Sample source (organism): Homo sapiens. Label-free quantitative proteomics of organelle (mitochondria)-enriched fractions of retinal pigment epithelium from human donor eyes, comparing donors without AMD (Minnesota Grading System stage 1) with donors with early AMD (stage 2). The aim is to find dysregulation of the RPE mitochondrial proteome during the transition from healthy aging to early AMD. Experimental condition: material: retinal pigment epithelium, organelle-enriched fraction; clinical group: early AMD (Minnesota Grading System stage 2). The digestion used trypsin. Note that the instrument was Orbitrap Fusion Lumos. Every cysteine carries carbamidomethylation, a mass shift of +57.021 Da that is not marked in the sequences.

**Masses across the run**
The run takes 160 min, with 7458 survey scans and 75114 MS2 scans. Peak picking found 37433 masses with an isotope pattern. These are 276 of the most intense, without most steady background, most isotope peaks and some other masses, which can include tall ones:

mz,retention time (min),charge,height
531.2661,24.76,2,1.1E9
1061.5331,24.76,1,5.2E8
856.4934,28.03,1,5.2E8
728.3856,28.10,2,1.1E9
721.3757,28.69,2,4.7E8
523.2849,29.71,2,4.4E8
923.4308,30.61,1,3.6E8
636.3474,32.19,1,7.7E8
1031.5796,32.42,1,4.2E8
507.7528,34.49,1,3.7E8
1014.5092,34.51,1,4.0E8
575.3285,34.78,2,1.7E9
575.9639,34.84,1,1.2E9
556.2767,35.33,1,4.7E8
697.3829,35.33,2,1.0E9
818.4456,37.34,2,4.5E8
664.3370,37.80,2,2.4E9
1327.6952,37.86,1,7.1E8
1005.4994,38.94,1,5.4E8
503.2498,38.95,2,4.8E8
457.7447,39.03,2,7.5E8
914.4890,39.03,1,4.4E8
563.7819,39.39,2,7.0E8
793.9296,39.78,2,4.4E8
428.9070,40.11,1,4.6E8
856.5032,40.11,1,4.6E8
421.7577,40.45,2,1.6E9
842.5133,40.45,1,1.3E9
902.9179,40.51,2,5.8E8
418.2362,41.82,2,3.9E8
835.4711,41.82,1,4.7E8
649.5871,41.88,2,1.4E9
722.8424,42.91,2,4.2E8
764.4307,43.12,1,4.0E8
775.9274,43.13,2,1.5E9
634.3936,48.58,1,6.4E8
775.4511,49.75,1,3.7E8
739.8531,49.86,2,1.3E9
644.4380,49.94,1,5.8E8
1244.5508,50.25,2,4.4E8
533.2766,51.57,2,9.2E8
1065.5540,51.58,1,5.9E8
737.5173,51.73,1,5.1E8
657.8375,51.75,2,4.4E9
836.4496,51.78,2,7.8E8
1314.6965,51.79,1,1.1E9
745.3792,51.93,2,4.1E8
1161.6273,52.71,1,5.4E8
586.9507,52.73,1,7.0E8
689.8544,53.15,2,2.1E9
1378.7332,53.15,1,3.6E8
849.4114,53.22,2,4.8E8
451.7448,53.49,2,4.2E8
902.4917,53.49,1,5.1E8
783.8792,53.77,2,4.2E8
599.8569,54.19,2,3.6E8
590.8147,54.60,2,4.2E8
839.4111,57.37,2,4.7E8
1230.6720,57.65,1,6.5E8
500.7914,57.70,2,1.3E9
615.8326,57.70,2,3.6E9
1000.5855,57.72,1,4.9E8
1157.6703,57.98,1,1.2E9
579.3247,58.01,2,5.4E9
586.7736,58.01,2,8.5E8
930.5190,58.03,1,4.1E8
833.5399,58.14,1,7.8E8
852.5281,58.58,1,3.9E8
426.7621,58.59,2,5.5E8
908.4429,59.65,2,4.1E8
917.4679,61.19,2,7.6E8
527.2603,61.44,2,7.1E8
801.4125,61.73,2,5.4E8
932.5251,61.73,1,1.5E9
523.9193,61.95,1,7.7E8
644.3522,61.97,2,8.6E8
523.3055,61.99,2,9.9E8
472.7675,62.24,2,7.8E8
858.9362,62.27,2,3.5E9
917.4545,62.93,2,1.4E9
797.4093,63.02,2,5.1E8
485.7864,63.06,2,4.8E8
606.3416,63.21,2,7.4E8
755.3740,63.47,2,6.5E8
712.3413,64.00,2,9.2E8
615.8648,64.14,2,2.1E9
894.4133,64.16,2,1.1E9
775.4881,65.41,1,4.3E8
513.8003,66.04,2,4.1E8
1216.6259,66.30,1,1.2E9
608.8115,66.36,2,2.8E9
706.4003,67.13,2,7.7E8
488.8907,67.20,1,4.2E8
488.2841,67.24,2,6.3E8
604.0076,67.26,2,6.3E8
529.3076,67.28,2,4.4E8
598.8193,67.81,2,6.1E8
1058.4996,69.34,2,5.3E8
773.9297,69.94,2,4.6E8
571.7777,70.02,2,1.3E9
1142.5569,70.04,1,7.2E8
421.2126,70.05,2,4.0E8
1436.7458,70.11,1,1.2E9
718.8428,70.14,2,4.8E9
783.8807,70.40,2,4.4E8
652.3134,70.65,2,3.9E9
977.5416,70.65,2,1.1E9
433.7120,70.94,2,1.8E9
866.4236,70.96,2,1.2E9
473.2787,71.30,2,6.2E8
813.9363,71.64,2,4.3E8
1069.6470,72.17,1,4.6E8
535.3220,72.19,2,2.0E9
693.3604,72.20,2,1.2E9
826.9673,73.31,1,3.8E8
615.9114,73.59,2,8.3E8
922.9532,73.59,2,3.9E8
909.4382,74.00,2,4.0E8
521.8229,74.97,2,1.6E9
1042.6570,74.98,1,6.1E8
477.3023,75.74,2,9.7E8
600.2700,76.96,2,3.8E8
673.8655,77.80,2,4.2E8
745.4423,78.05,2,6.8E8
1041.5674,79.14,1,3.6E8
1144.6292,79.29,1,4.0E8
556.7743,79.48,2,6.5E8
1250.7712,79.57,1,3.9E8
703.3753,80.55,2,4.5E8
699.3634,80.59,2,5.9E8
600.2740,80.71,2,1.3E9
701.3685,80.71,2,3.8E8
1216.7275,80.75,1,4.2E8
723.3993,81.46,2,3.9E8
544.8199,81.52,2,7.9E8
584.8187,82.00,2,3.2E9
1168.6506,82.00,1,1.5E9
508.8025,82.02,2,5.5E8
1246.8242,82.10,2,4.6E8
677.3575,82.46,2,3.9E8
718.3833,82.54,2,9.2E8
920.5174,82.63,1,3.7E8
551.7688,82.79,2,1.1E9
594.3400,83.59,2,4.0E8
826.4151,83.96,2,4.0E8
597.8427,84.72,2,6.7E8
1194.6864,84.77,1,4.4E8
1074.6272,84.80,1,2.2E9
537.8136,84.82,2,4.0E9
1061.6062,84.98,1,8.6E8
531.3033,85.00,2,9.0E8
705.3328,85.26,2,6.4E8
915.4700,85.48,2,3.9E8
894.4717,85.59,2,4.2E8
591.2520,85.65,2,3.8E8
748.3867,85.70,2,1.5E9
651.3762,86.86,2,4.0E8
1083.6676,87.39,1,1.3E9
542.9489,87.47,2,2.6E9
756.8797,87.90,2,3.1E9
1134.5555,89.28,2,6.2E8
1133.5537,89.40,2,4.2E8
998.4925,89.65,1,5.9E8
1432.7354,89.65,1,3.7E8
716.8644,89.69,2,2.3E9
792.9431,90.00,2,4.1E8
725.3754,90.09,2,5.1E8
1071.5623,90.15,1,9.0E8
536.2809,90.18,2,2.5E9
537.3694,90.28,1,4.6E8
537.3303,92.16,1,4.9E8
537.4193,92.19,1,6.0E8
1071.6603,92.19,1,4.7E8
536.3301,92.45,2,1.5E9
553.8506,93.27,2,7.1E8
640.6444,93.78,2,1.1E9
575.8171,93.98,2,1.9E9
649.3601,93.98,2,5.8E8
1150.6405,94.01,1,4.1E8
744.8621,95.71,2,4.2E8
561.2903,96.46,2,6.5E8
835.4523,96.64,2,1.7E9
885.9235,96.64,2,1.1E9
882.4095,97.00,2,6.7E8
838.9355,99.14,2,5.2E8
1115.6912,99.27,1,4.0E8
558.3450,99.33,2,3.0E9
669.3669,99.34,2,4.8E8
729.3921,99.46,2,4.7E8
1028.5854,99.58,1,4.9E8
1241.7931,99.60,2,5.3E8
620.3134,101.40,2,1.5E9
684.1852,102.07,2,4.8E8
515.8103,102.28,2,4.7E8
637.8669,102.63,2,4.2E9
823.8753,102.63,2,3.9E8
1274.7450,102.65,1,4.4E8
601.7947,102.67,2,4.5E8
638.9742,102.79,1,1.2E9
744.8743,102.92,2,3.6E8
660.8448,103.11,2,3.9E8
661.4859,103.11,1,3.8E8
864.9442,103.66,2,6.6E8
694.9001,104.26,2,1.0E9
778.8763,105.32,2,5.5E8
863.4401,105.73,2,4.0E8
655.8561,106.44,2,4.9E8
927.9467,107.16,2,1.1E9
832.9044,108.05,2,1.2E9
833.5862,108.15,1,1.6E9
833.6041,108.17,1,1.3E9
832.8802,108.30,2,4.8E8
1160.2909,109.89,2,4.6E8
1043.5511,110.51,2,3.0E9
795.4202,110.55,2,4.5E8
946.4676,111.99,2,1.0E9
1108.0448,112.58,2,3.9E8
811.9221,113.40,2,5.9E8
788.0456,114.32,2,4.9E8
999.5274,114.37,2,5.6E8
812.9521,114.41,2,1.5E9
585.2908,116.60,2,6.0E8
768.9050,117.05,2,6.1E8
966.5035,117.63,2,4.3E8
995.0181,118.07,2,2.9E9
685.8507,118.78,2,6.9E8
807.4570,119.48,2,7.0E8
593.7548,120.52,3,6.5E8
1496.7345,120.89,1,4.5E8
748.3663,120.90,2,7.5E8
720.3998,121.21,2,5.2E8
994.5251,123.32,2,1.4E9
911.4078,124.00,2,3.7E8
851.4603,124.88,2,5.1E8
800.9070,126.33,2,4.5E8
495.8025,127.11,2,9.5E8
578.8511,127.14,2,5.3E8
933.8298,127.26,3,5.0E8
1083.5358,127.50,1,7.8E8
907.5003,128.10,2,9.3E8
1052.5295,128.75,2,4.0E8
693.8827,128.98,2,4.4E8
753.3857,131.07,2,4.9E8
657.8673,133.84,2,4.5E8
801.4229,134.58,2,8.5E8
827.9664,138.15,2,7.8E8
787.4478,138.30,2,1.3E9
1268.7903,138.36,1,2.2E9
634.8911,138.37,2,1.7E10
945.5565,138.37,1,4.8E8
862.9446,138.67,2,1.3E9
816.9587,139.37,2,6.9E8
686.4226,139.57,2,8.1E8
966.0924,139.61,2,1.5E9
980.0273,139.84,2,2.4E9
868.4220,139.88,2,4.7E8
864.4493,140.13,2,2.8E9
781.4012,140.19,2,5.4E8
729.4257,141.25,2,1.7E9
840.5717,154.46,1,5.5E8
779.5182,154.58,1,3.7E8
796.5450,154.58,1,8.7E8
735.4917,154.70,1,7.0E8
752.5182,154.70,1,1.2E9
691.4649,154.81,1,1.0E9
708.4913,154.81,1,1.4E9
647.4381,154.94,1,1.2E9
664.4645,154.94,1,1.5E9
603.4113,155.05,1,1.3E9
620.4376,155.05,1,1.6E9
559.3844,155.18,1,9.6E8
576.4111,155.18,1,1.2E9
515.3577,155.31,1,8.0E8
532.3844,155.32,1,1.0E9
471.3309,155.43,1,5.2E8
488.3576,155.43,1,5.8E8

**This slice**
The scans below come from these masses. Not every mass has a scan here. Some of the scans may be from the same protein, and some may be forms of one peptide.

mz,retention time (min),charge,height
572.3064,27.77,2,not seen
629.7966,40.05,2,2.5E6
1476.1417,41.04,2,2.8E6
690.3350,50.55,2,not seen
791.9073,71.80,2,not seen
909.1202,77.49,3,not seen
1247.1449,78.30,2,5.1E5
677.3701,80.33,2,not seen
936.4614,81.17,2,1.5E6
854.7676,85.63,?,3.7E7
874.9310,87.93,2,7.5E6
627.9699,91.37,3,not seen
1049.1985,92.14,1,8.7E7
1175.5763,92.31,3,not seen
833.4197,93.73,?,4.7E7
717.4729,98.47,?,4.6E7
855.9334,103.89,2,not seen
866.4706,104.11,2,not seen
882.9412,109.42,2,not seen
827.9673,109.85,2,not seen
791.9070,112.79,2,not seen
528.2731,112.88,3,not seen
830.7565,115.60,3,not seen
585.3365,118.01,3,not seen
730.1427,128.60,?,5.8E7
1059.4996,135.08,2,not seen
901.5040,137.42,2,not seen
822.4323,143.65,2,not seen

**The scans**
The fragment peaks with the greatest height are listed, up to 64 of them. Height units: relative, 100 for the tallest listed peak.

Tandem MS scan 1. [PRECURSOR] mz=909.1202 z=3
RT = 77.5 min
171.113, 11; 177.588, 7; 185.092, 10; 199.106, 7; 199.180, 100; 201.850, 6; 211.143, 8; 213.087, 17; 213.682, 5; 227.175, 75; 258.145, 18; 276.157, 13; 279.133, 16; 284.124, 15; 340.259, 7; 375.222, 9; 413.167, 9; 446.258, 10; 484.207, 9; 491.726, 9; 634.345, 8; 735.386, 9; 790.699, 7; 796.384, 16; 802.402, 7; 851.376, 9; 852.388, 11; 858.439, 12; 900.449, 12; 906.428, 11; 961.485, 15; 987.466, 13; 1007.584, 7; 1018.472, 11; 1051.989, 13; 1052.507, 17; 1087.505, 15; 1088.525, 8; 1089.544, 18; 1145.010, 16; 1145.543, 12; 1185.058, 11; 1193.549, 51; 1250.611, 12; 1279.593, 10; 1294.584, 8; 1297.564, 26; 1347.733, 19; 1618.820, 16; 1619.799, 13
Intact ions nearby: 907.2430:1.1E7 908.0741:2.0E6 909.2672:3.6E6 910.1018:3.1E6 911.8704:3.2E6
Peptide call: LLLPDAEAQLDREGDAGPETSTAVEK
Match probability: 0.99
Matched peaks: 171.11 (internal-AV); 185.09 (internal-PD-CO); 199.18 (a2); 211.14 (internal-LP); 213.09 (internal-PD); 227.18 (b2); 258.15 (y2-H2O); 276.16 (y2); 284.12 (internal-PDA); 340.26 (b3); 375.22 (y3); 413.17 (internal-PDAE); 446.26 (y4); 634.35 (y6); 735.39 (y7); 961.49 (y9); 987.47 (y19++); 1051.99 (y20++); 1087.51 (y21++); 1089.54 (y11); 1145.01 (y22++); 1185.06 (y23-NH3++); 1193.55 (y23++); 1618.82 (b15-H2O); 1619.80 (b15-NH3)

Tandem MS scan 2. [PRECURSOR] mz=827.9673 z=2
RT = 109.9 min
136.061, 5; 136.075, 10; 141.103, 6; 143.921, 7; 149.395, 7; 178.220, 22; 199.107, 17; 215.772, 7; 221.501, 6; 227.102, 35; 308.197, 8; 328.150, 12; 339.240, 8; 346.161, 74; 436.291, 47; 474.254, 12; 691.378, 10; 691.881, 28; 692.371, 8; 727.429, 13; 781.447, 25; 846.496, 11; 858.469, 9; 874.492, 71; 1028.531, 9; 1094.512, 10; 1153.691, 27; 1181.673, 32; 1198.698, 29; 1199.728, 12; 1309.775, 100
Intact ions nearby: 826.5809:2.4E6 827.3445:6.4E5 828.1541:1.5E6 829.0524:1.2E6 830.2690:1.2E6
Peptide call: VRFPNLFPPLKPET
Match probability: 0.90
Matched peaks: 199.11 (internal-PE-CO); 227.10 (internal-PE); 308.20 (internal-PPL); 328.15 (y3-H2O); 339.24 (internal-PLK); 346.16 (y3); 436.29 (internal-PPLK); 474.25 (y4); 691.38 (y12-H2O++); 691.88 (y12-NH3++); 727.43 (b6); 781.45 (y7); 846.50 (a7); 874.49 (b7); 1153.69 (a10); 1181.67 (b10); 1309.78 (b11)

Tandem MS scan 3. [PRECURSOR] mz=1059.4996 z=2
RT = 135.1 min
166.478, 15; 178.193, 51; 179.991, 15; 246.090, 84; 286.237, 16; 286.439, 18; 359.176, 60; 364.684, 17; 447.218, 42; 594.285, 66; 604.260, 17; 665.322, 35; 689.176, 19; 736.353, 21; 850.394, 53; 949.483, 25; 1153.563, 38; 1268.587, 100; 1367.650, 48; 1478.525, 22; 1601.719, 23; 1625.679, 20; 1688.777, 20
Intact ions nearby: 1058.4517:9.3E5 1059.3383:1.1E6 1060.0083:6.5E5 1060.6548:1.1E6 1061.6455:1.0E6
Peptide call: MNLASSFVN[+0.9840]GFVNAAFGQDK
Match probability: 0.99
Matched peaks: 246.09 (b2); 359.18 (b3); 447.22 (y4); 594.29 (y5); 665.32 (y6); 736.35 (y7); 850.39 (y8); 949.48 (y9); 1153.56 (y11); 1268.59 (b12); 1367.65 (y13); 1688.78 (y16)

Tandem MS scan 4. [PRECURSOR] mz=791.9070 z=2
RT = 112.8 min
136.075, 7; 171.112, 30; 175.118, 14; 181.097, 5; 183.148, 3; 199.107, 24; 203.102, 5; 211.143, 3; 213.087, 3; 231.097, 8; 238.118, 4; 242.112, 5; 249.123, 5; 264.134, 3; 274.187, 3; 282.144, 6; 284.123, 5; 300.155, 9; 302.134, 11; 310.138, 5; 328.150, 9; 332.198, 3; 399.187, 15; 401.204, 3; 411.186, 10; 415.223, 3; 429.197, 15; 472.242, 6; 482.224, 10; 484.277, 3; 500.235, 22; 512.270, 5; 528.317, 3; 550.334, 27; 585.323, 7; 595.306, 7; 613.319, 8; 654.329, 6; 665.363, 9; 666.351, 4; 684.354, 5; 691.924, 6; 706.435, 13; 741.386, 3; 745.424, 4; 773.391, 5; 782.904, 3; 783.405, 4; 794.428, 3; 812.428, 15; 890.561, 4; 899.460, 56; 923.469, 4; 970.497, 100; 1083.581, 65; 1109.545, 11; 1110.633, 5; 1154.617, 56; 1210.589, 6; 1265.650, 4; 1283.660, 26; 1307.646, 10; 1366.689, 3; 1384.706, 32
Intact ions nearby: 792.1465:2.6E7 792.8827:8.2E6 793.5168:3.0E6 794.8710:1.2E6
Peptide call: TPTEALASFDYIVR
Match probability: 0.99
Matched peaks: 136.08 (Imm-Y); 171.11 (a2); 175.12 (y1); 181.10 (b2-H2O); 199.11 (b2); 203.10 (internal-TE-CO); 213.09 (internal-TE-H2O); 231.10 (internal-TE); 274.19 (y2); 282.14 (b3-H2O); 284.12 (internal-TEA-H2O); 300.16 (b3); 302.13 (internal-TEA); 310.14 (internal-PTE-H2O); 328.15 (internal-PTE); 399.19 (internal-PTEA); 401.20 (a4); 411.19 (b4-H2O); 429.20 (b4); 472.24 (a5); 482.22 (b5-H2O); 500.24 (b5); 512.27 (internal-PTEAL); 550.33 (y4); 585.32 (a6); 595.31 (b6-H2O); 613.32 (b6); 665.36 (y5); 684.35 (b7); 741.39 (y13++); 782.90 (p-H2O++); 783.41 (p-H2O++ iso1); 812.43 (y6); 899.46 (y7); 970.50 (y8); 1083.58 (y9); 1154.62 (y10); 1265.65 (y11-H2O); 1283.66 (y11); 1366.69 (y12-H2O); 1384.71 (y12)

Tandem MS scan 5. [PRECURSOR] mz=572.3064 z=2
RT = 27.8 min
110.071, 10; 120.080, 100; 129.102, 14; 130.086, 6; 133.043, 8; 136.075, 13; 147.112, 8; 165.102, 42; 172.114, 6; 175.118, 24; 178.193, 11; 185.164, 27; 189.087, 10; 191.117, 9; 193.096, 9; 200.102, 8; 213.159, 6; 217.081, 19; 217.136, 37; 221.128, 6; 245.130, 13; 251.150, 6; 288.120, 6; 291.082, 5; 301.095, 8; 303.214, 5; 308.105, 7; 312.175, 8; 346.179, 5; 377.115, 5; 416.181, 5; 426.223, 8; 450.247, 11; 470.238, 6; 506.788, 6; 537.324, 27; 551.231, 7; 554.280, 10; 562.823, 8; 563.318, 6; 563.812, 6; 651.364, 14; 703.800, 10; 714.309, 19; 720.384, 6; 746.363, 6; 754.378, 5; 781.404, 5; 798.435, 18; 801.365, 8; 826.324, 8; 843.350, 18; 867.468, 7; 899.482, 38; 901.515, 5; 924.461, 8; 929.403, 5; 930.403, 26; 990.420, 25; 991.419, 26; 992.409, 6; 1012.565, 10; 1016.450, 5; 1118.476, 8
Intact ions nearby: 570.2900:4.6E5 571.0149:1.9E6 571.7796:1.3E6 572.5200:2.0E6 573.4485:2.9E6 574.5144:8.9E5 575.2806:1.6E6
Peptide call: MLTFNPHKR
Match probability: 0.99
Matched peaks: 110.07 (Imm-H); 120.08 (Imm-F); 175.12 (y1); 217.14 (a2); 245.13 (b2); 303.21 (y2); 346.18 (b3); 450.25 (y7++); 506.79 (y8++); 537.32 (y4); 651.36 (y5); 781.40 (y6-NH3); 798.44 (y6); 899.48 (y7); 1012.57 (y8)
Probable second peptide in the scan: FCSEAQFECQNHR, charge 3, m/z 571.57; its peaks: 308.11 (b2); 312.18 (y2); 426.22 (y3); 554.28 (y4); 714.31 (y5); 843.35 (y6); 990.42 (y7); 1118.48 (y8)

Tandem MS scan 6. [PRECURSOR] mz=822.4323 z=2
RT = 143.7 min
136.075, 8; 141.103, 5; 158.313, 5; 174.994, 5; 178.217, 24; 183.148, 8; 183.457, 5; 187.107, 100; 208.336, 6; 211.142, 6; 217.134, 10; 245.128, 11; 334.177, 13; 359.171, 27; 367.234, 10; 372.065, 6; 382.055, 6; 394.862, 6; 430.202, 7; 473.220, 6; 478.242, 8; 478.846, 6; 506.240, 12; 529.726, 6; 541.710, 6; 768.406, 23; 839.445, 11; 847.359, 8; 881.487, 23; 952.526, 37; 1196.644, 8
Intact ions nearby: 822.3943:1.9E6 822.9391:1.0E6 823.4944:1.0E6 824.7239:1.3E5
Peptide call: LPLGVCAGIAPFNFPA
Match probability: 0.90
Matched peaks: 183.15 (a2); 187.11 (y2); 211.14 (b2); 217.13 (internal-PF-CO); 245.13 (internal-PF); 334.18 (y3); 359.17 (internal-PFN); 367.23 (internal-PLGV); 506.24 (internal-PFNF); 768.41 (b8); 881.49 (b9); 952.53 (b10); 1196.64 (b12)

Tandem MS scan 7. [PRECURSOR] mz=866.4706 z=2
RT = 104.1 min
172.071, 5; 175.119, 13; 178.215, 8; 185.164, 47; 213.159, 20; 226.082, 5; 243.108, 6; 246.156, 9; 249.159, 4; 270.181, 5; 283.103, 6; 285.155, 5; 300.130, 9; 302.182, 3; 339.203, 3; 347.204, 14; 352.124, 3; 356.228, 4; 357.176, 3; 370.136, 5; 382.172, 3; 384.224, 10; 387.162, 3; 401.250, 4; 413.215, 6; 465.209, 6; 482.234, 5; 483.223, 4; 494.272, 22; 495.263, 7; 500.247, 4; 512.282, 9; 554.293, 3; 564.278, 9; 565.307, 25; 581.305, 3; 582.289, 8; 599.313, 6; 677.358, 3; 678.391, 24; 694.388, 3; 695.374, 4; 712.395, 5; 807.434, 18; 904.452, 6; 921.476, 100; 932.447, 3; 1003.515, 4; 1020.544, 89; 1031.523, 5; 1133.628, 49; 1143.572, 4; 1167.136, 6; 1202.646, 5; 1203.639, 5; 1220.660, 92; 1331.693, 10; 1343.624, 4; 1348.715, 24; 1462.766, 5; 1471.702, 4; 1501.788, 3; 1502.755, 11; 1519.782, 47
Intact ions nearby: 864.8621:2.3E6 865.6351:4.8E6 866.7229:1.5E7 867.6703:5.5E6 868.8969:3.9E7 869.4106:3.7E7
Peptide call: VIGNQSLVNELAFTAR
Match probability: 0.99
Matched peaks: 172.07 (internal-GN); 175.12 (y1); 185.16 (a2); 213.16 (b2); 243.11 (internal-NQ); 246.16 (y2); 270.18 (b3); 285.16 (internal-IGN); 300.13 (internal-GNQ); 347.20 (y3); 356.23 (a4); 357.18 (internal-NEL); 384.22 (b4); 387.16 (internal-GNQS); 413.22 (internal-IGNQ); 494.27 (y4); 512.28 (b5); 565.31 (y5); 581.31 (b6-H2O); 582.29 (b6-NH3); 599.31 (b6); 678.39 (y6); 694.39 (b7-H2O); 695.37 (b7-NH3); 712.40 (b7); 807.43 (y7); 904.45 (y8-NH3); 921.48 (y8); 1003.52 (y9-NH3); 1020.54 (y9); 1133.63 (y10); 1202.65 (y11-H2O); 1203.64 (y11-NH3); 1220.66 (y11); 1331.69 (y12-NH3); 1348.72 (y12); 1462.77 (y13); 1502.76 (y14-NH3); 1519.78 (y14)

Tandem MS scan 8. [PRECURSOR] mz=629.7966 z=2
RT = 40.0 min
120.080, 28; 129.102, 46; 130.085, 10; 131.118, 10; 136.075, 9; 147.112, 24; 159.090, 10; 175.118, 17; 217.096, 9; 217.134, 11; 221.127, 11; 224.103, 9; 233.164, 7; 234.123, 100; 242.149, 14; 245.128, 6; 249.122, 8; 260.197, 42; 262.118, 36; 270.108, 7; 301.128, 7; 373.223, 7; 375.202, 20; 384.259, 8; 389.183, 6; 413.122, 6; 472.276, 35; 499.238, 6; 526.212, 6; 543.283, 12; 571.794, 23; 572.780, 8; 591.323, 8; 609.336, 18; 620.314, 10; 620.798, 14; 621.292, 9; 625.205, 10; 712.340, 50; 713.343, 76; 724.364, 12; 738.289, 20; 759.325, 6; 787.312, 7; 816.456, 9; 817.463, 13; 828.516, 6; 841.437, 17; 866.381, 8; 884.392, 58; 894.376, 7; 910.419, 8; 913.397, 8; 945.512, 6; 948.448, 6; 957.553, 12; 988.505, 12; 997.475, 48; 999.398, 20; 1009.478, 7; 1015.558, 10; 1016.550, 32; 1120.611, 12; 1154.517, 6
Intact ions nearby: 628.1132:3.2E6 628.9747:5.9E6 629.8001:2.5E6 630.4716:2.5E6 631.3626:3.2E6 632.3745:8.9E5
Peptide call: NFICDHPDIK
Match probability: 0.99
Matched peaks: 120.08 (Imm-F); 129.10 (y1-H2O); 130.09 (y1-NH3); 147.11 (y1); 234.12 (a2); 260.20 (y2); 262.12 (b2); 375.20 (b3); 413.12 (internal-CDH); 472.28 (y4); 499.24 (y8++); 572.78 (y9++); 591.32 (y5-H2O); 609.34 (y5); 620.80 (p-H2O++); 724.36 (y6); 759.33 (a6); 787.31 (b6); 866.38 (y7-H2O); 884.39 (y7); 997.48 (y8); 999.40 (b8)

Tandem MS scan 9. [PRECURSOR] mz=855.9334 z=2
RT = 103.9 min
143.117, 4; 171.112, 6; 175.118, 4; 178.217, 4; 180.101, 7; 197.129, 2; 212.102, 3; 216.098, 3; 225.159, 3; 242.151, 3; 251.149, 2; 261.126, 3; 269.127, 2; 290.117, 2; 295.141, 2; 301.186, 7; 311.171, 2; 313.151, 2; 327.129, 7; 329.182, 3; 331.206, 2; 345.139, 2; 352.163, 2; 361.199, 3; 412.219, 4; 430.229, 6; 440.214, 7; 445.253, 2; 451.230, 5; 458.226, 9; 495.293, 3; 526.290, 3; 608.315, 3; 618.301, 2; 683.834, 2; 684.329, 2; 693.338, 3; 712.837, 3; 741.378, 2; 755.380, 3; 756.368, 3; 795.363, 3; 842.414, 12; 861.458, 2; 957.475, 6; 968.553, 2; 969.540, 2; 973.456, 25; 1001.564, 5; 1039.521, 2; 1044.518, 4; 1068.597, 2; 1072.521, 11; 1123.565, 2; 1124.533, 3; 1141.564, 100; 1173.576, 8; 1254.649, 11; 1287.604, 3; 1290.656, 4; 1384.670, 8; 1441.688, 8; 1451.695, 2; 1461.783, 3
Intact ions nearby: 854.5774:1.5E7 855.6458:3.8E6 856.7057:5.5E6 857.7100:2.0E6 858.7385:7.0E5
Peptide call: VAVGPNTVMSFYNGVR
Match probability: 0.99
Matched peaks: 143.12 (a2); 171.11 (b2); 175.12 (y1); 295.14 (internal-PNT-H2O); 313.15 (internal-PNT); 331.21 (y3); 412.22 (internal-PNTV); 445.25 (y4); 608.32 (y5); 683.83 (y12-H2O++); 684.33 (y12-NH3++); 712.84 (y13-NH3++); 755.38 (y6); 842.41 (y7); 973.46 (y8); 1072.52 (y9); 1173.58 (y10); 1287.60 (y11); 1384.67 (y12); 1441.69 (y13)

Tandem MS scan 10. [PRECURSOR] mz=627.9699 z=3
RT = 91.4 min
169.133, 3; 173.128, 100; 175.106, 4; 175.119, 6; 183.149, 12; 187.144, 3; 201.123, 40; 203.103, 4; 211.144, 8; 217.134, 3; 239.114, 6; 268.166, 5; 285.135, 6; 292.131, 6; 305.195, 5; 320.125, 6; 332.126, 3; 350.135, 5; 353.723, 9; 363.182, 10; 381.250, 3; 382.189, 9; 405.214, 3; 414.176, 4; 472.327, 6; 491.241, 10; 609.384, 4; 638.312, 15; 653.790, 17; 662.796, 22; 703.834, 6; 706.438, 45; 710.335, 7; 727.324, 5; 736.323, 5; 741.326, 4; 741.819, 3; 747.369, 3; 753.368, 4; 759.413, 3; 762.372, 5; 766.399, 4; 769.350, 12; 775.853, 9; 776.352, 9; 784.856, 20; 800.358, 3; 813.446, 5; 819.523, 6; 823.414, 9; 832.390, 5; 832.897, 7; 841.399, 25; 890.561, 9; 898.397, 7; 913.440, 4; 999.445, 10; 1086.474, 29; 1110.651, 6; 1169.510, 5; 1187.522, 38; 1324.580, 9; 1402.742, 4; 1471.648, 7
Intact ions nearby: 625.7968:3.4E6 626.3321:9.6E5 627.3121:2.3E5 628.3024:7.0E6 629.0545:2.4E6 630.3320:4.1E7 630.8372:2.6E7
Peptide call: TVLPFHTSTEMFQGMR
Match probability: 0.99
Matched peaks: 173.13 (a2); 175.12 (y1); 183.15 (internal-LP-CO); 201.12 (b2); 211.14 (internal-LP); 239.11 (internal-HT); 285.14 (internal-FH); 363.18 (y3); 382.19 (internal-PFH); 491.24 (y4); 638.31 (y5); 653.79 (y11-H2O++); 662.80 (y11++); 727.32 (y12-H2O++); 736.32 (y12++); 769.35 (y6); 775.85 (y13-H2O++); 776.35 (y13-H2O++ iso1); 784.86 (y13++); 832.39 (y14-H2O++); 832.90 (y14-H2O++ iso1); 841.40 (y14++); 898.40 (y7); 999.45 (y8); 1086.47 (y9); 1169.51 (y10-H2O); 1187.52 (y10); 1324.58 (y11); 1471.65 (y12)

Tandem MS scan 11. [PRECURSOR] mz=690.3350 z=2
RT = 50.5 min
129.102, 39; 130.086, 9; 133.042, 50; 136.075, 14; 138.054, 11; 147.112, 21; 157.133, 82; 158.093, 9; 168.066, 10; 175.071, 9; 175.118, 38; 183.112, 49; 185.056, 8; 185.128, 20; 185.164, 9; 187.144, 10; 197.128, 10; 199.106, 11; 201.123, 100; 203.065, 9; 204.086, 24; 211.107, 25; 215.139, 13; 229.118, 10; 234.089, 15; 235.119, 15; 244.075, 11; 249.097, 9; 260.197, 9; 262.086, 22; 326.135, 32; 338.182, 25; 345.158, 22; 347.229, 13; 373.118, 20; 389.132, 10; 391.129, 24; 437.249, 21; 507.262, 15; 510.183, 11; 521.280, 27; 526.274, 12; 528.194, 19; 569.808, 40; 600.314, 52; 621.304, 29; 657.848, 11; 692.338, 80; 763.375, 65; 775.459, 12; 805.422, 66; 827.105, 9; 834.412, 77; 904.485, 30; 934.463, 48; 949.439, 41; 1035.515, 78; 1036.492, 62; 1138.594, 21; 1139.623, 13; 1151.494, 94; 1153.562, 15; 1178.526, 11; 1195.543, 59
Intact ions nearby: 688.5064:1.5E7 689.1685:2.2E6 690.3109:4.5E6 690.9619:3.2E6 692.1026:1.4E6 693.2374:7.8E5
Peptide call: AICTEIANCSLK
Match probability: 0.99
Matched peaks: 129.10 (y1-H2O); 130.09 (y1-NH3); 133.04 (Imm-C(cam)); 147.11 (y1); 157.13 (a2); 185.13 (b2); 260.20 (y2); 345.16 (b3); 347.23 (y3); 373.12 (internal-CTE-H2O); 391.13 (internal-CTE); 507.26 (y4); 621.30 (y5); 692.34 (y6); 805.42 (y7); 934.46 (y8); 1035.52 (y9); 1178.53 (y10-NH3); 1195.54 (y10)
Probable second peptide in the scan: EVDSDAYYVYR, charge 2, m/z 690.31; its peaks: 175.12 (y1); 229.12 (b2); 338.18 (y2); 437.25 (y3); 600.31 (y4); 763.38 (y5); 834.41 (y6); 949.44 (y7); 1151.49 (y9)

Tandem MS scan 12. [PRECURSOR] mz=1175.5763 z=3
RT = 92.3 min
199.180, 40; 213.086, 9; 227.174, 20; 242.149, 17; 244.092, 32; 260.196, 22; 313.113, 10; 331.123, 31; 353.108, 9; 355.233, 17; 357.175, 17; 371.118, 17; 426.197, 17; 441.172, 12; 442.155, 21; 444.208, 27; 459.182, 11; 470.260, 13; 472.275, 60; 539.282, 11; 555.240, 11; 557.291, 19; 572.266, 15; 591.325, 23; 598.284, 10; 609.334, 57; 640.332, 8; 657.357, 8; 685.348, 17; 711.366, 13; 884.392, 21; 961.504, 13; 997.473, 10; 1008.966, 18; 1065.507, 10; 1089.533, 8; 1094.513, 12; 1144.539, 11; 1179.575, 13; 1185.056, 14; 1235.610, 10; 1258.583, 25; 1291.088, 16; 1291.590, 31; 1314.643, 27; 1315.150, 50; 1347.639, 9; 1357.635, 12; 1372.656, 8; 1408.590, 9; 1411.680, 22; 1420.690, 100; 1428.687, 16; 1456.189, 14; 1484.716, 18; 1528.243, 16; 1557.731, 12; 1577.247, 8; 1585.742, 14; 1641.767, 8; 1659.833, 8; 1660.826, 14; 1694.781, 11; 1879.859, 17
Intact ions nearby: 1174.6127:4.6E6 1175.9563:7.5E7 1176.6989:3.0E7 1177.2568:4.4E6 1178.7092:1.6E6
Against scan 8, this peptide measures about 2266.13 Da heavier. Recurring here: that scan's y2, y4, y5, y7 and y8.
Peptide call: LLQDSGAPDGTLNIIHGQHEAVNFICDHPDIK
Match probability: 0.99
Matched peaks: 199.18 (a2); 213.09 (internal-PD); 227.17 (b2); 242.15 (internal-LQ); 244.09 (internal-QD); 260.20 (y2); 313.11 (internal-QDS-H2O); 331.12 (internal-QDS); 355.23 (b3); 357.18 (internal-LQD); 444.21 (internal-LQDS); 470.26 (b4); 472.28 (y4); 539.28 (b5-H2O); 557.29 (b5); 591.33 (y5-H2O); 598.28 (internal-PDGTLN); 609.33 (y5); 657.36 (a7); 685.35 (b7); 884.39 (y7); 997.47 (y8); 1008.97 (y17++); 1065.51 (y18++); 1144.54 (y9); 1235.61 (y21++); 1258.58 (y10); 1314.64 (y23++); 1315.15 (y23++ iso1); 1420.69 (y25++); 1428.69 (y12); 1456.19 (y26++); 1484.72 (y27++); 1528.24 (y28++); 1557.73 (y13); 1577.25 (y29-NH3++); 1585.74 (y29++); 1694.78 (y14); 1879.86 (y16)

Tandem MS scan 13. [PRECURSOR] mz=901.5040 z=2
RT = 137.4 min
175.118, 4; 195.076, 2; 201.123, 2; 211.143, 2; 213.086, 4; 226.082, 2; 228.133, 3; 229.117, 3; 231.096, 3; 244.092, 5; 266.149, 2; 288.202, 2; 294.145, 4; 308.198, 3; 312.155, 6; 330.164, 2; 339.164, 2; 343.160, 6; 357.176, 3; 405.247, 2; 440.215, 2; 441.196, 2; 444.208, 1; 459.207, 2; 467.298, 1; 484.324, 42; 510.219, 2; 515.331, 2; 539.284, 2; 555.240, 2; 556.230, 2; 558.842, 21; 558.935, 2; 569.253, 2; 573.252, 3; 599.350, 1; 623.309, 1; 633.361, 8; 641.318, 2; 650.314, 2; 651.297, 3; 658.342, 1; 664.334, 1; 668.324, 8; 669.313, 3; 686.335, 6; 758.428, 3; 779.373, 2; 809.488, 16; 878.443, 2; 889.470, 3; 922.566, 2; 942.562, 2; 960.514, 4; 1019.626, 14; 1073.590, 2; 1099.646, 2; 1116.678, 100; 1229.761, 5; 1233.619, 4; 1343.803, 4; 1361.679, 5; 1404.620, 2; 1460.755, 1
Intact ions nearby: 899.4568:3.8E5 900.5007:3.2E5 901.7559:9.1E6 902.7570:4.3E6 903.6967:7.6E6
Peptide call: ETVENLPPLPLDPVLR
Match probability: 0.99
Matched peaks: 175.12 (y1); 201.12 (internal-TV); 211.14 (internal-LP); 213.09 (b2-H2O); 226.08 (internal-EN-H2O); 228.13 (internal-NL); 229.12 (internal-VE); 231.10 (b2); 244.09 (internal-EN); 288.20 (y2); 308.20 (internal-LPP); 312.16 (b3-H2O); 330.16 (b3); 339.16 (internal-ENL-H2O); 343.16 (internal-VEN); 357.18 (internal-ENL); 405.25 (internal-PPLP); 441.20 (b4-H2O); 444.21 (internal-TVEN); 459.21 (b4); 467.30 (y4-NH3); 484.32 (y4); 555.24 (b5-H2O); 556.23 (b5-NH3); 558.84 (y10++); 573.25 (b5); 599.35 (y5); 633.36 (internal-PPLPLD); 658.34 (a6); 668.32 (b6-H2O); 669.31 (b6-NH3); 686.34 (b6); 809.49 (y7); 922.57 (y8); 1019.63 (y9); 1099.65 (y10-NH3); 1116.68 (y10); 1229.76 (y11); 1343.80 (y12)
Probable second peptide in the scan: LGNGVQCLAMGWGLLGR, charge 2, m/z 901.46; its peaks: 515.33 (y5); 758.43 (y7); 889.47 (y8); 960.51 (y9); 1073.59 (y10); 1233.62 (y11); 1361.68 (y12); 1460.76 (y13)

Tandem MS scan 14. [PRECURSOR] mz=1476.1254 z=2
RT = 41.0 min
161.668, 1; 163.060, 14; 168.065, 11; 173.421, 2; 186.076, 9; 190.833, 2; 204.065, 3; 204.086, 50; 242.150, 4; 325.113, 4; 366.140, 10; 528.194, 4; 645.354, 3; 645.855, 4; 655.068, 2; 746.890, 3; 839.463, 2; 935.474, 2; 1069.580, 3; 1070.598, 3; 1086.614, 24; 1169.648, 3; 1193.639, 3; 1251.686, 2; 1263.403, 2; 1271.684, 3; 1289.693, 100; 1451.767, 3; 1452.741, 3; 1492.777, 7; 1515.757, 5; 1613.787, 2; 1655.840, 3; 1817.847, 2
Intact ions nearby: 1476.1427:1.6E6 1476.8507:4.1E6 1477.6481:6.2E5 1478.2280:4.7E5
Peptide call: LQLQLN[+1864.6342]ETK
Match probability: 0.90
Matched peaks: 168.07 (oxonium HexNAc-2H2O); 186.08 (oxonium HexNAc-H2O); 204.09 (oxonium HexNAc); 242.15 (b2); 366.14 (oxonium HexHexNAc); 528.19 (oxonium Hex2HexNAc); 645.35 (Y1++); 645.86 (Y1++ iso1); 746.89 (Y2++); 839.46 (b7); 1086.61 (Y0); 1289.69 (Y1); 1492.78 (Y2)

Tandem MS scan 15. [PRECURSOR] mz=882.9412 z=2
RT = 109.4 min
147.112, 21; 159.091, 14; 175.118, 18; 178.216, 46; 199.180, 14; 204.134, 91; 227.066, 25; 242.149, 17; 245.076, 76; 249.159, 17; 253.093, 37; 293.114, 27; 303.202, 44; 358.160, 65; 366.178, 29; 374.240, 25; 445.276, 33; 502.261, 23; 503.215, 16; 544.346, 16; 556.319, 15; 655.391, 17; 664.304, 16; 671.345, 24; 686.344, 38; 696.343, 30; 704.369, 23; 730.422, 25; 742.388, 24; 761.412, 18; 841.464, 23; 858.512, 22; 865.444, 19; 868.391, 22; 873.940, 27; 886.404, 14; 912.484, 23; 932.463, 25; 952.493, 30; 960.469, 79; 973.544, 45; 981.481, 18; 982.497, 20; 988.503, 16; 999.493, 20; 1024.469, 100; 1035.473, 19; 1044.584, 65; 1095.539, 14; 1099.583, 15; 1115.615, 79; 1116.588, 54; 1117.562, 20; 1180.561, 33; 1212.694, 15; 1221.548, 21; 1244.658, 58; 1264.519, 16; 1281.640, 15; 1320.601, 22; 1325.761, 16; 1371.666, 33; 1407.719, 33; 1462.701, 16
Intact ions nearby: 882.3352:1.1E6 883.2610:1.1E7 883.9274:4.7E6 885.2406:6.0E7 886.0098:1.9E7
Peptide call: EDLYEAADKWVAAVGK
Match probability: 0.99
Matched peaks: 147.11 (y1); 159.09 (Imm-W); 204.13 (y2); 227.07 (b2-H2O); 242.15 (internal-VAA); 245.08 (b2); 293.11 (internal-YE); 303.20 (y3); 358.16 (b3); 374.24 (y4); 445.28 (y5); 503.22 (b4-H2O); 544.35 (y6); 704.37 (y13++); 730.42 (y7); 858.51 (y8); 873.94 (p-H2O++); 973.54 (y9); 1035.47 (b9); 1044.58 (y10); 1115.62 (y11); 1221.55 (b10); 1244.66 (y12); 1320.60 (b11); 1407.72 (y13); 1462.70 (b13)

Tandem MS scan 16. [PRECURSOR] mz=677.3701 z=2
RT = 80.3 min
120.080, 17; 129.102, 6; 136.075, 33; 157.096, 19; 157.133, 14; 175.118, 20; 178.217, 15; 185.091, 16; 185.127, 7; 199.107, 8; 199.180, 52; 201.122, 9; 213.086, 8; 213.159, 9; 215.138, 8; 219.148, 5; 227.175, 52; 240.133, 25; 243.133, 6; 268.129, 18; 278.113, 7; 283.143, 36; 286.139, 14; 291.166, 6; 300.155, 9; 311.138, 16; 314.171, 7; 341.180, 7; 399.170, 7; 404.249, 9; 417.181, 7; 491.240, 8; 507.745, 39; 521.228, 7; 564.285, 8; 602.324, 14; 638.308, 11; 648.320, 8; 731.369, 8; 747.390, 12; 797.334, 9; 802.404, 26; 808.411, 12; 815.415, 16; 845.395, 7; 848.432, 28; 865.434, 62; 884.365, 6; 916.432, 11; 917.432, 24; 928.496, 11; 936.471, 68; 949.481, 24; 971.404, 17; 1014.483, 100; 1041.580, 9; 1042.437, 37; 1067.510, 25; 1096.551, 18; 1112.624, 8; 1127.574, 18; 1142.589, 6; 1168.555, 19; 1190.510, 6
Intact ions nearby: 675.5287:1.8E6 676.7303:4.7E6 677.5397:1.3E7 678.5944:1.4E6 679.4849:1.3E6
Peptide call: LLLPDAEAQLDR
Match probability: 0.99
Matched peaks: 175.12 (y1); 199.18 (a2); 227.18 (b2); 507.75 (y9++); 564.29 (y10++); 602.32 (y5); 731.37 (y6); 802.40 (y7); 917.43 (y8); 1014.48 (y9); 1127.57 (y10)

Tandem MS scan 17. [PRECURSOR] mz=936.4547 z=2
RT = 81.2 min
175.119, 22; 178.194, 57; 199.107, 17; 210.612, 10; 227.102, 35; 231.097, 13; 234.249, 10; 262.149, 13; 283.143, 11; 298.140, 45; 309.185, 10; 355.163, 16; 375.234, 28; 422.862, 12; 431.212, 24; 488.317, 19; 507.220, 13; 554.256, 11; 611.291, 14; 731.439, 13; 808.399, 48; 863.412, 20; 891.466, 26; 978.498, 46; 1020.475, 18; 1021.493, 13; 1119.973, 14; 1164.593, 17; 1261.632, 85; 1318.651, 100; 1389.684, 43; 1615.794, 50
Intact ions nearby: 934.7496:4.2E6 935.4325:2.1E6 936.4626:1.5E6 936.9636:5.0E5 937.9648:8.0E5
Peptide call: AGQPEAGPWSCSGVILSR
Match probability: 0.99
Matched peaks: 175.12 (y1); 199.11 (internal-PE-CO); 227.10 (internal-PE); 262.15 (y2); 298.14 (internal-PEA); 355.16 (internal-QPE); 375.23 (y3); 488.32 (y4); 554.26 (b6); 731.44 (y7); 808.40 (y15++); 863.41 (y16-H2O++); 891.47 (y8); 978.50 (y9); 1164.59 (y10); 1261.63 (y11); 1318.65 (y12); 1389.68 (y13); 1615.79 (y15)

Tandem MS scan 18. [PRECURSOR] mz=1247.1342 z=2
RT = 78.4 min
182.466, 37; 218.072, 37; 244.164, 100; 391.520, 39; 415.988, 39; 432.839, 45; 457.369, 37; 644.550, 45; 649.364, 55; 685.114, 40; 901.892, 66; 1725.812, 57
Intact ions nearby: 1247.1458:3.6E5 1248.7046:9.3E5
Peptide call: LGQEEVEEERGPAMAVSPLGAVPK
Match probability: 0.60
Alternative assignments: anything else (prob. 0.40)
Matched peaks: 244.16 (y2); 1725.81 (b16)

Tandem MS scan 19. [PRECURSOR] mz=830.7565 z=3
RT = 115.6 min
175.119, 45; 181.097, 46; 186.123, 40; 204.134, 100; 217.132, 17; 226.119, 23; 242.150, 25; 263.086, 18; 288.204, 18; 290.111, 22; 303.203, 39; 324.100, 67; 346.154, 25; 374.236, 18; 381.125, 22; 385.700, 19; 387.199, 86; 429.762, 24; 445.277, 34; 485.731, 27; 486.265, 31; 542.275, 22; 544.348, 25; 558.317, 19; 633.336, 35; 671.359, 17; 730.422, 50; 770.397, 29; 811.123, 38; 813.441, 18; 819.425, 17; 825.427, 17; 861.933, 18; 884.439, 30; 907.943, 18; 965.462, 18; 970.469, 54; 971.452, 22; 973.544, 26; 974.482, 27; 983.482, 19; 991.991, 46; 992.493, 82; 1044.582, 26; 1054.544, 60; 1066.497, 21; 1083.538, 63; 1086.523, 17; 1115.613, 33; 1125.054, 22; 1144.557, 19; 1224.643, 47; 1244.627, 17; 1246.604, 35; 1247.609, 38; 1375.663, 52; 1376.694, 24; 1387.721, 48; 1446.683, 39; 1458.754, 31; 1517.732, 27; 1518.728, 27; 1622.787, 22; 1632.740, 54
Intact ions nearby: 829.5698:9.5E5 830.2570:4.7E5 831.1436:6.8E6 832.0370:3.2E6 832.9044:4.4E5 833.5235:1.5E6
Relative to scan 15, the neutral mass is about 725.38 Da heavier. Shared peaks include that scan's y3, y4, y5, y6, y7, y9, y10 and y11. Shifted by that mass: that scan's b2 to 970.47 (b8 here), b3 to 1083.54 (b9 here).
Peptide call: LQDNVREDLYEAADKWVAAVGK
Match probability: 0.99
Matched peaks: 186.12 (y2-H2O); 204.13 (y2); 242.15 (b2); 303.20 (y3); 374.24 (y4); 429.76 (y8++); 445.28 (y5); 485.73 (b8++); 542.28 (b9++); 544.35 (y6); 558.32 (y11++); 730.42 (y7); 965.46 (b16-NH3++); 970.47 (b8); 973.54 (y9); 1044.58 (y10); 1083.54 (b9); 1115.61 (y11); 1125.05 (y20++); 1246.60 (b10); 1247.61 (b10 iso1); 1375.66 (b11); 1446.68 (b12); 1517.73 (b13); 1518.73 (b13 iso1); 1632.74 (b14)
Probable second peptide in the scan: YCGKPYTYAYGLGLNHFVPDR, charge 3, m/z 831.06; its peaks: 175.12 (y1); 324.10 (b2); 381.13 (b3); 387.20 (y3); 486.27 (y4); 633.34 (y5); 770.40 (y6); 884.44 (y7); 1054.54 (y9); 1224.64 (y11); 1458.75 (y13)

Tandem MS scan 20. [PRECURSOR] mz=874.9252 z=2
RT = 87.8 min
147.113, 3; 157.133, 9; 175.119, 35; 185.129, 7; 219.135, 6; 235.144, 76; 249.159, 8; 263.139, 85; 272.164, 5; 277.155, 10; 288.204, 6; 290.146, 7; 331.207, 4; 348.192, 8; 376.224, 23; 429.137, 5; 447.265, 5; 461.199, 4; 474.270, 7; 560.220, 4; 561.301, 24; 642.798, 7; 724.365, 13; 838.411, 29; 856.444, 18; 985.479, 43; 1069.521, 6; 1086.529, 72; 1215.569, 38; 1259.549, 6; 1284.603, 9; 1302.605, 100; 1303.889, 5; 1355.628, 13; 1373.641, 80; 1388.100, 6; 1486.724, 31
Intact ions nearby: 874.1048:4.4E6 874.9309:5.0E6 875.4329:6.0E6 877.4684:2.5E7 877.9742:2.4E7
Peptide call: VYLASETFNYSAIDR
Match probability: 0.99
Matched peaks: 157.13 (internal-LA-CO); 175.12 (y1); 185.13 (internal-LA); 235.14 (a2); 249.16 (internal-YL-CO); 263.14 (b2); 272.16 (internal-LAS); 277.16 (internal-YL); 290.15 (y2); 348.19 (internal-YLA); 376.22 (b3); 447.27 (b4); 474.27 (y4); 561.30 (y5); 642.80 (y11-H2O++); 724.37 (y6); 838.41 (y7); 985.48 (y8); 1086.53 (y9); 1215.57 (y10); 1284.60 (y11-H2O); 1302.61 (y11); 1355.63 (y12-H2O); 1373.64 (y12); 1486.72 (y13)

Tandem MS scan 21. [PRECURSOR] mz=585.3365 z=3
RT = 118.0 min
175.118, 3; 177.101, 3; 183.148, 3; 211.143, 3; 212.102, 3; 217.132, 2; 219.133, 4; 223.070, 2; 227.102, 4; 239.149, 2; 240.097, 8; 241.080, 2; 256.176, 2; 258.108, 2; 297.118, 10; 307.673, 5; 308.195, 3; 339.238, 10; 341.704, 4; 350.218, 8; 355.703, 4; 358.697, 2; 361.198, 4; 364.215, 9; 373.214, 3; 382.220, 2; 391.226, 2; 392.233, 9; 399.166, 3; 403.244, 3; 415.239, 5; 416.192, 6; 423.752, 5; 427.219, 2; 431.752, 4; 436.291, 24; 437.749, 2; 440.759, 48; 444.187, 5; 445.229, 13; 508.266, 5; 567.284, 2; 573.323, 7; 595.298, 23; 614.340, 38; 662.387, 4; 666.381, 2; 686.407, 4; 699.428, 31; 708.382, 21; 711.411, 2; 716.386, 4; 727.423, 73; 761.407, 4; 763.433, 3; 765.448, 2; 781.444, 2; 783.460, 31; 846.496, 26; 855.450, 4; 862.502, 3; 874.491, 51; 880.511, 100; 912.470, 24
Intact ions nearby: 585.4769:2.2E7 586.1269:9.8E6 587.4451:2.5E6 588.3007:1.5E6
Compared with scan 2, the neutral mass is about 99.07 Da heavier. The peaks in common include scan 2's b6 and b7. Moved by the same mass: scan 2's y3 to 445.23 (y4 here), y4 to 573.32 (y5 here), y7 to 880.51 (y8 here).
Peptide call: VRFPNLFPPLKPETV
Match probability: 0.99
Matched peaks: 183.15 (internal-PL-CO); 211.14 (internal-PL); 212.10 (internal-PN); 219.13 (y2); 227.10 (internal-PE); 239.15 (b2-NH3); 256.18 (b2); 307.67 (b5++); 308.20 (internal-PPL); 339.24 (internal-PLK); 355.70 (b6-NH3++); 364.22 (b6++); 392.23 (y7++); 403.24 (b3); 427.22 (y4-H2O); 431.75 (y8-H2O++); 436.29 (internal-PPLK); 437.75 (b7++); 440.76 (y8++); 445.23 (y4); 573.32 (y5); 614.34 (b5); 662.39 (internal-PPLKPE); 666.38 (internal-PLKPET); 686.41 (y6); 699.43 (a6); 727.42 (b6); 765.45 (y7-H2O); 783.46 (y7); 846.50 (a7); 862.50 (y8-H2O); 874.49 (b7); 880.51 (y8)

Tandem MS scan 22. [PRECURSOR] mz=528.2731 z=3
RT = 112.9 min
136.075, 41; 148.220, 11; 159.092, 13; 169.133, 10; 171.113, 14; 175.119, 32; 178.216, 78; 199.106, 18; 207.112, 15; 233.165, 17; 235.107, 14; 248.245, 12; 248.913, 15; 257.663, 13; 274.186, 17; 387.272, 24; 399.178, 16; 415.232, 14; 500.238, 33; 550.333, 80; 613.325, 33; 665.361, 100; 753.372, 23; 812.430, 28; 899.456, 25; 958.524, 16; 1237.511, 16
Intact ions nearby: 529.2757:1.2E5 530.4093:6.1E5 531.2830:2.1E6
The same neutral mass as scan 4, in a different charge state and at about the same time. Shared peaks include scan 4's b5, b6, y1, y2, y4, y5, y6 and y7.
Peptide call: TPTEALASFDYIVR
Match probability: 0.99
Matched peaks: 136.08 (Imm-Y); 171.11 (a2); 175.12 (y1); 199.11 (b2); 207.11 (internal-SF-CO); 235.11 (internal-SF); 274.19 (y2); 387.27 (y3); 500.24 (b5); 550.33 (y4); 613.33 (b6); 665.36 (y5); 753.37 (b8-H2O); 812.43 (y6); 899.46 (y7)

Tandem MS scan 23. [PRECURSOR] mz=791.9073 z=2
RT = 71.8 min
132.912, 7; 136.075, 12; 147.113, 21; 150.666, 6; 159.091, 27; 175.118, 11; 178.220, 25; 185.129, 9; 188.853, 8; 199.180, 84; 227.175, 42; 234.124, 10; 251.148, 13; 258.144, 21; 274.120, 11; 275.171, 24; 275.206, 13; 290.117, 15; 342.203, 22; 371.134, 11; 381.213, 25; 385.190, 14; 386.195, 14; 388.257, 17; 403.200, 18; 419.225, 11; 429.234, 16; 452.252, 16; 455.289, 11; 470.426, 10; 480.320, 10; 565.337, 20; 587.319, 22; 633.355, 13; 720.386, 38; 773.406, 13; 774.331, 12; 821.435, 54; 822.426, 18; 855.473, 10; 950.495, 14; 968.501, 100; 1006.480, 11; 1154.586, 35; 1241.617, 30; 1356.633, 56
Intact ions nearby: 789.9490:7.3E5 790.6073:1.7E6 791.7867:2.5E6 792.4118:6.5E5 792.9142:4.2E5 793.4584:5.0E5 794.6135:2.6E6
Peptide call: LLDSWFTSTQEKK
Match probability: 0.99
Matched peaks: 147.11 (y1); 159.09 (Imm-W); 199.18 (a2); 227.18 (b2); 258.14 (internal-EK); 274.12 (internal-SW); 275.21 (y2); 342.20 (b3); 429.23 (b4); 633.36 (y5); 720.39 (y6); 821.44 (y7); 950.50 (y8-H2O); 968.50 (y8); 1154.59 (y9); 1241.62 (y10); 1356.63 (y11)

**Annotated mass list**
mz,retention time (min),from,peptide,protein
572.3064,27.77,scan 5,MLTFNPHKR,MAPK1 (or a close relative)
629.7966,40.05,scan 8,NFICDHPDIK,ALDH6A1
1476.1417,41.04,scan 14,LQLQLN[+1864.6342]ETK,PLD5
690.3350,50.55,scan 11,AICTEIANCSLK,PLD5
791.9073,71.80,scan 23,LLDSWFTSTQEKK,JAGN1
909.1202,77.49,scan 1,LLLPDAEAQLDREGDAGPETSTAVEK,TMEM128
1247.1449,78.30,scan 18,LGQEEVEEERGPAMAVSPLGAVPK (uncertain),"TYSND1, if the peptide is right"
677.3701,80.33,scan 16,LLLPDAEAQLDR,TMEM128
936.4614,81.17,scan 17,AGQPEAGPWSCSGVILSR,TYSND1
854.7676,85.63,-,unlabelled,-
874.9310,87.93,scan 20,VYLASETFNYSAIDR,PI4K2A
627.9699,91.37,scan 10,TVLPFHTSTEMFQGMR,DHRS3
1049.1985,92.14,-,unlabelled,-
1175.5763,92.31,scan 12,LLQDSGAPDGTLNIIHGQHEAVNFICDHPDIK,ALDH6A1
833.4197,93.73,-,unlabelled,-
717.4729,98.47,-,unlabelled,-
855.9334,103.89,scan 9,VAVGPNTVMSFYNGVR,SETD7
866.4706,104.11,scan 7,VIGNQSLVNELAFTAR,ECH1
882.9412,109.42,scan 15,EDLYEAADKWVAAVGK,PTGES2
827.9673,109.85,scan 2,VRFPNLFPPLKPET,DHRS3
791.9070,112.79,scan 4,TPTEALASFDYIVR,PTGES2
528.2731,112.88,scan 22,TPTEALASFDYIVR,PTGES2
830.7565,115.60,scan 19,LQDNVREDLYEAADKWVAAVGK,PTGES2
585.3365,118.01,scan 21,VRFPNLFPPLKPETV,DHRS3
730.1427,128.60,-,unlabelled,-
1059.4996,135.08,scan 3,MNLASSFVN[+0.9840]GFVNAAFGQDK,PSMD2
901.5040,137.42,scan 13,ETVENLPPLPLDPVLR,SLC38A10
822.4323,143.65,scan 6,LPLGVCAGIAPFNFPA,ALDH6A1

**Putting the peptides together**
- Scans 1 and 16: 2 peptides of Transmembrane protein 128 (TMEM128, Q5BJH2). These scans cover residues 15-40 of its 165 residues.
- Scans 2, 10 and 21: 3 peptides of Short-chain dehydrogenase/reductase 3 (DHRS3, O75911). These scans cover residues 216-246 of its 302 residues.
- Scans 4, 15, 19 and 22: 3 peptides of Prostaglandin E synthase 2 (PTGES2, Q9H7Z7). These scans cover residues 253-266 and 299-320 of its 377 residues.
- Scans 6, 8 and 12: 3 peptides of Methylmalonate-semialdehyde/malonate-semialdehyde dehydrogenase [acylating], mitochondrial (ALDH6A1, Q02252). These scans cover residues 174-189 and 224-255 of its 535 residues.
- Scans 11 and 14: 2 peptides of Inactive phospholipase D5 (PLD5, Q8N7P1). These scans cover residues 297-305 and 401-412 of its 536 residues.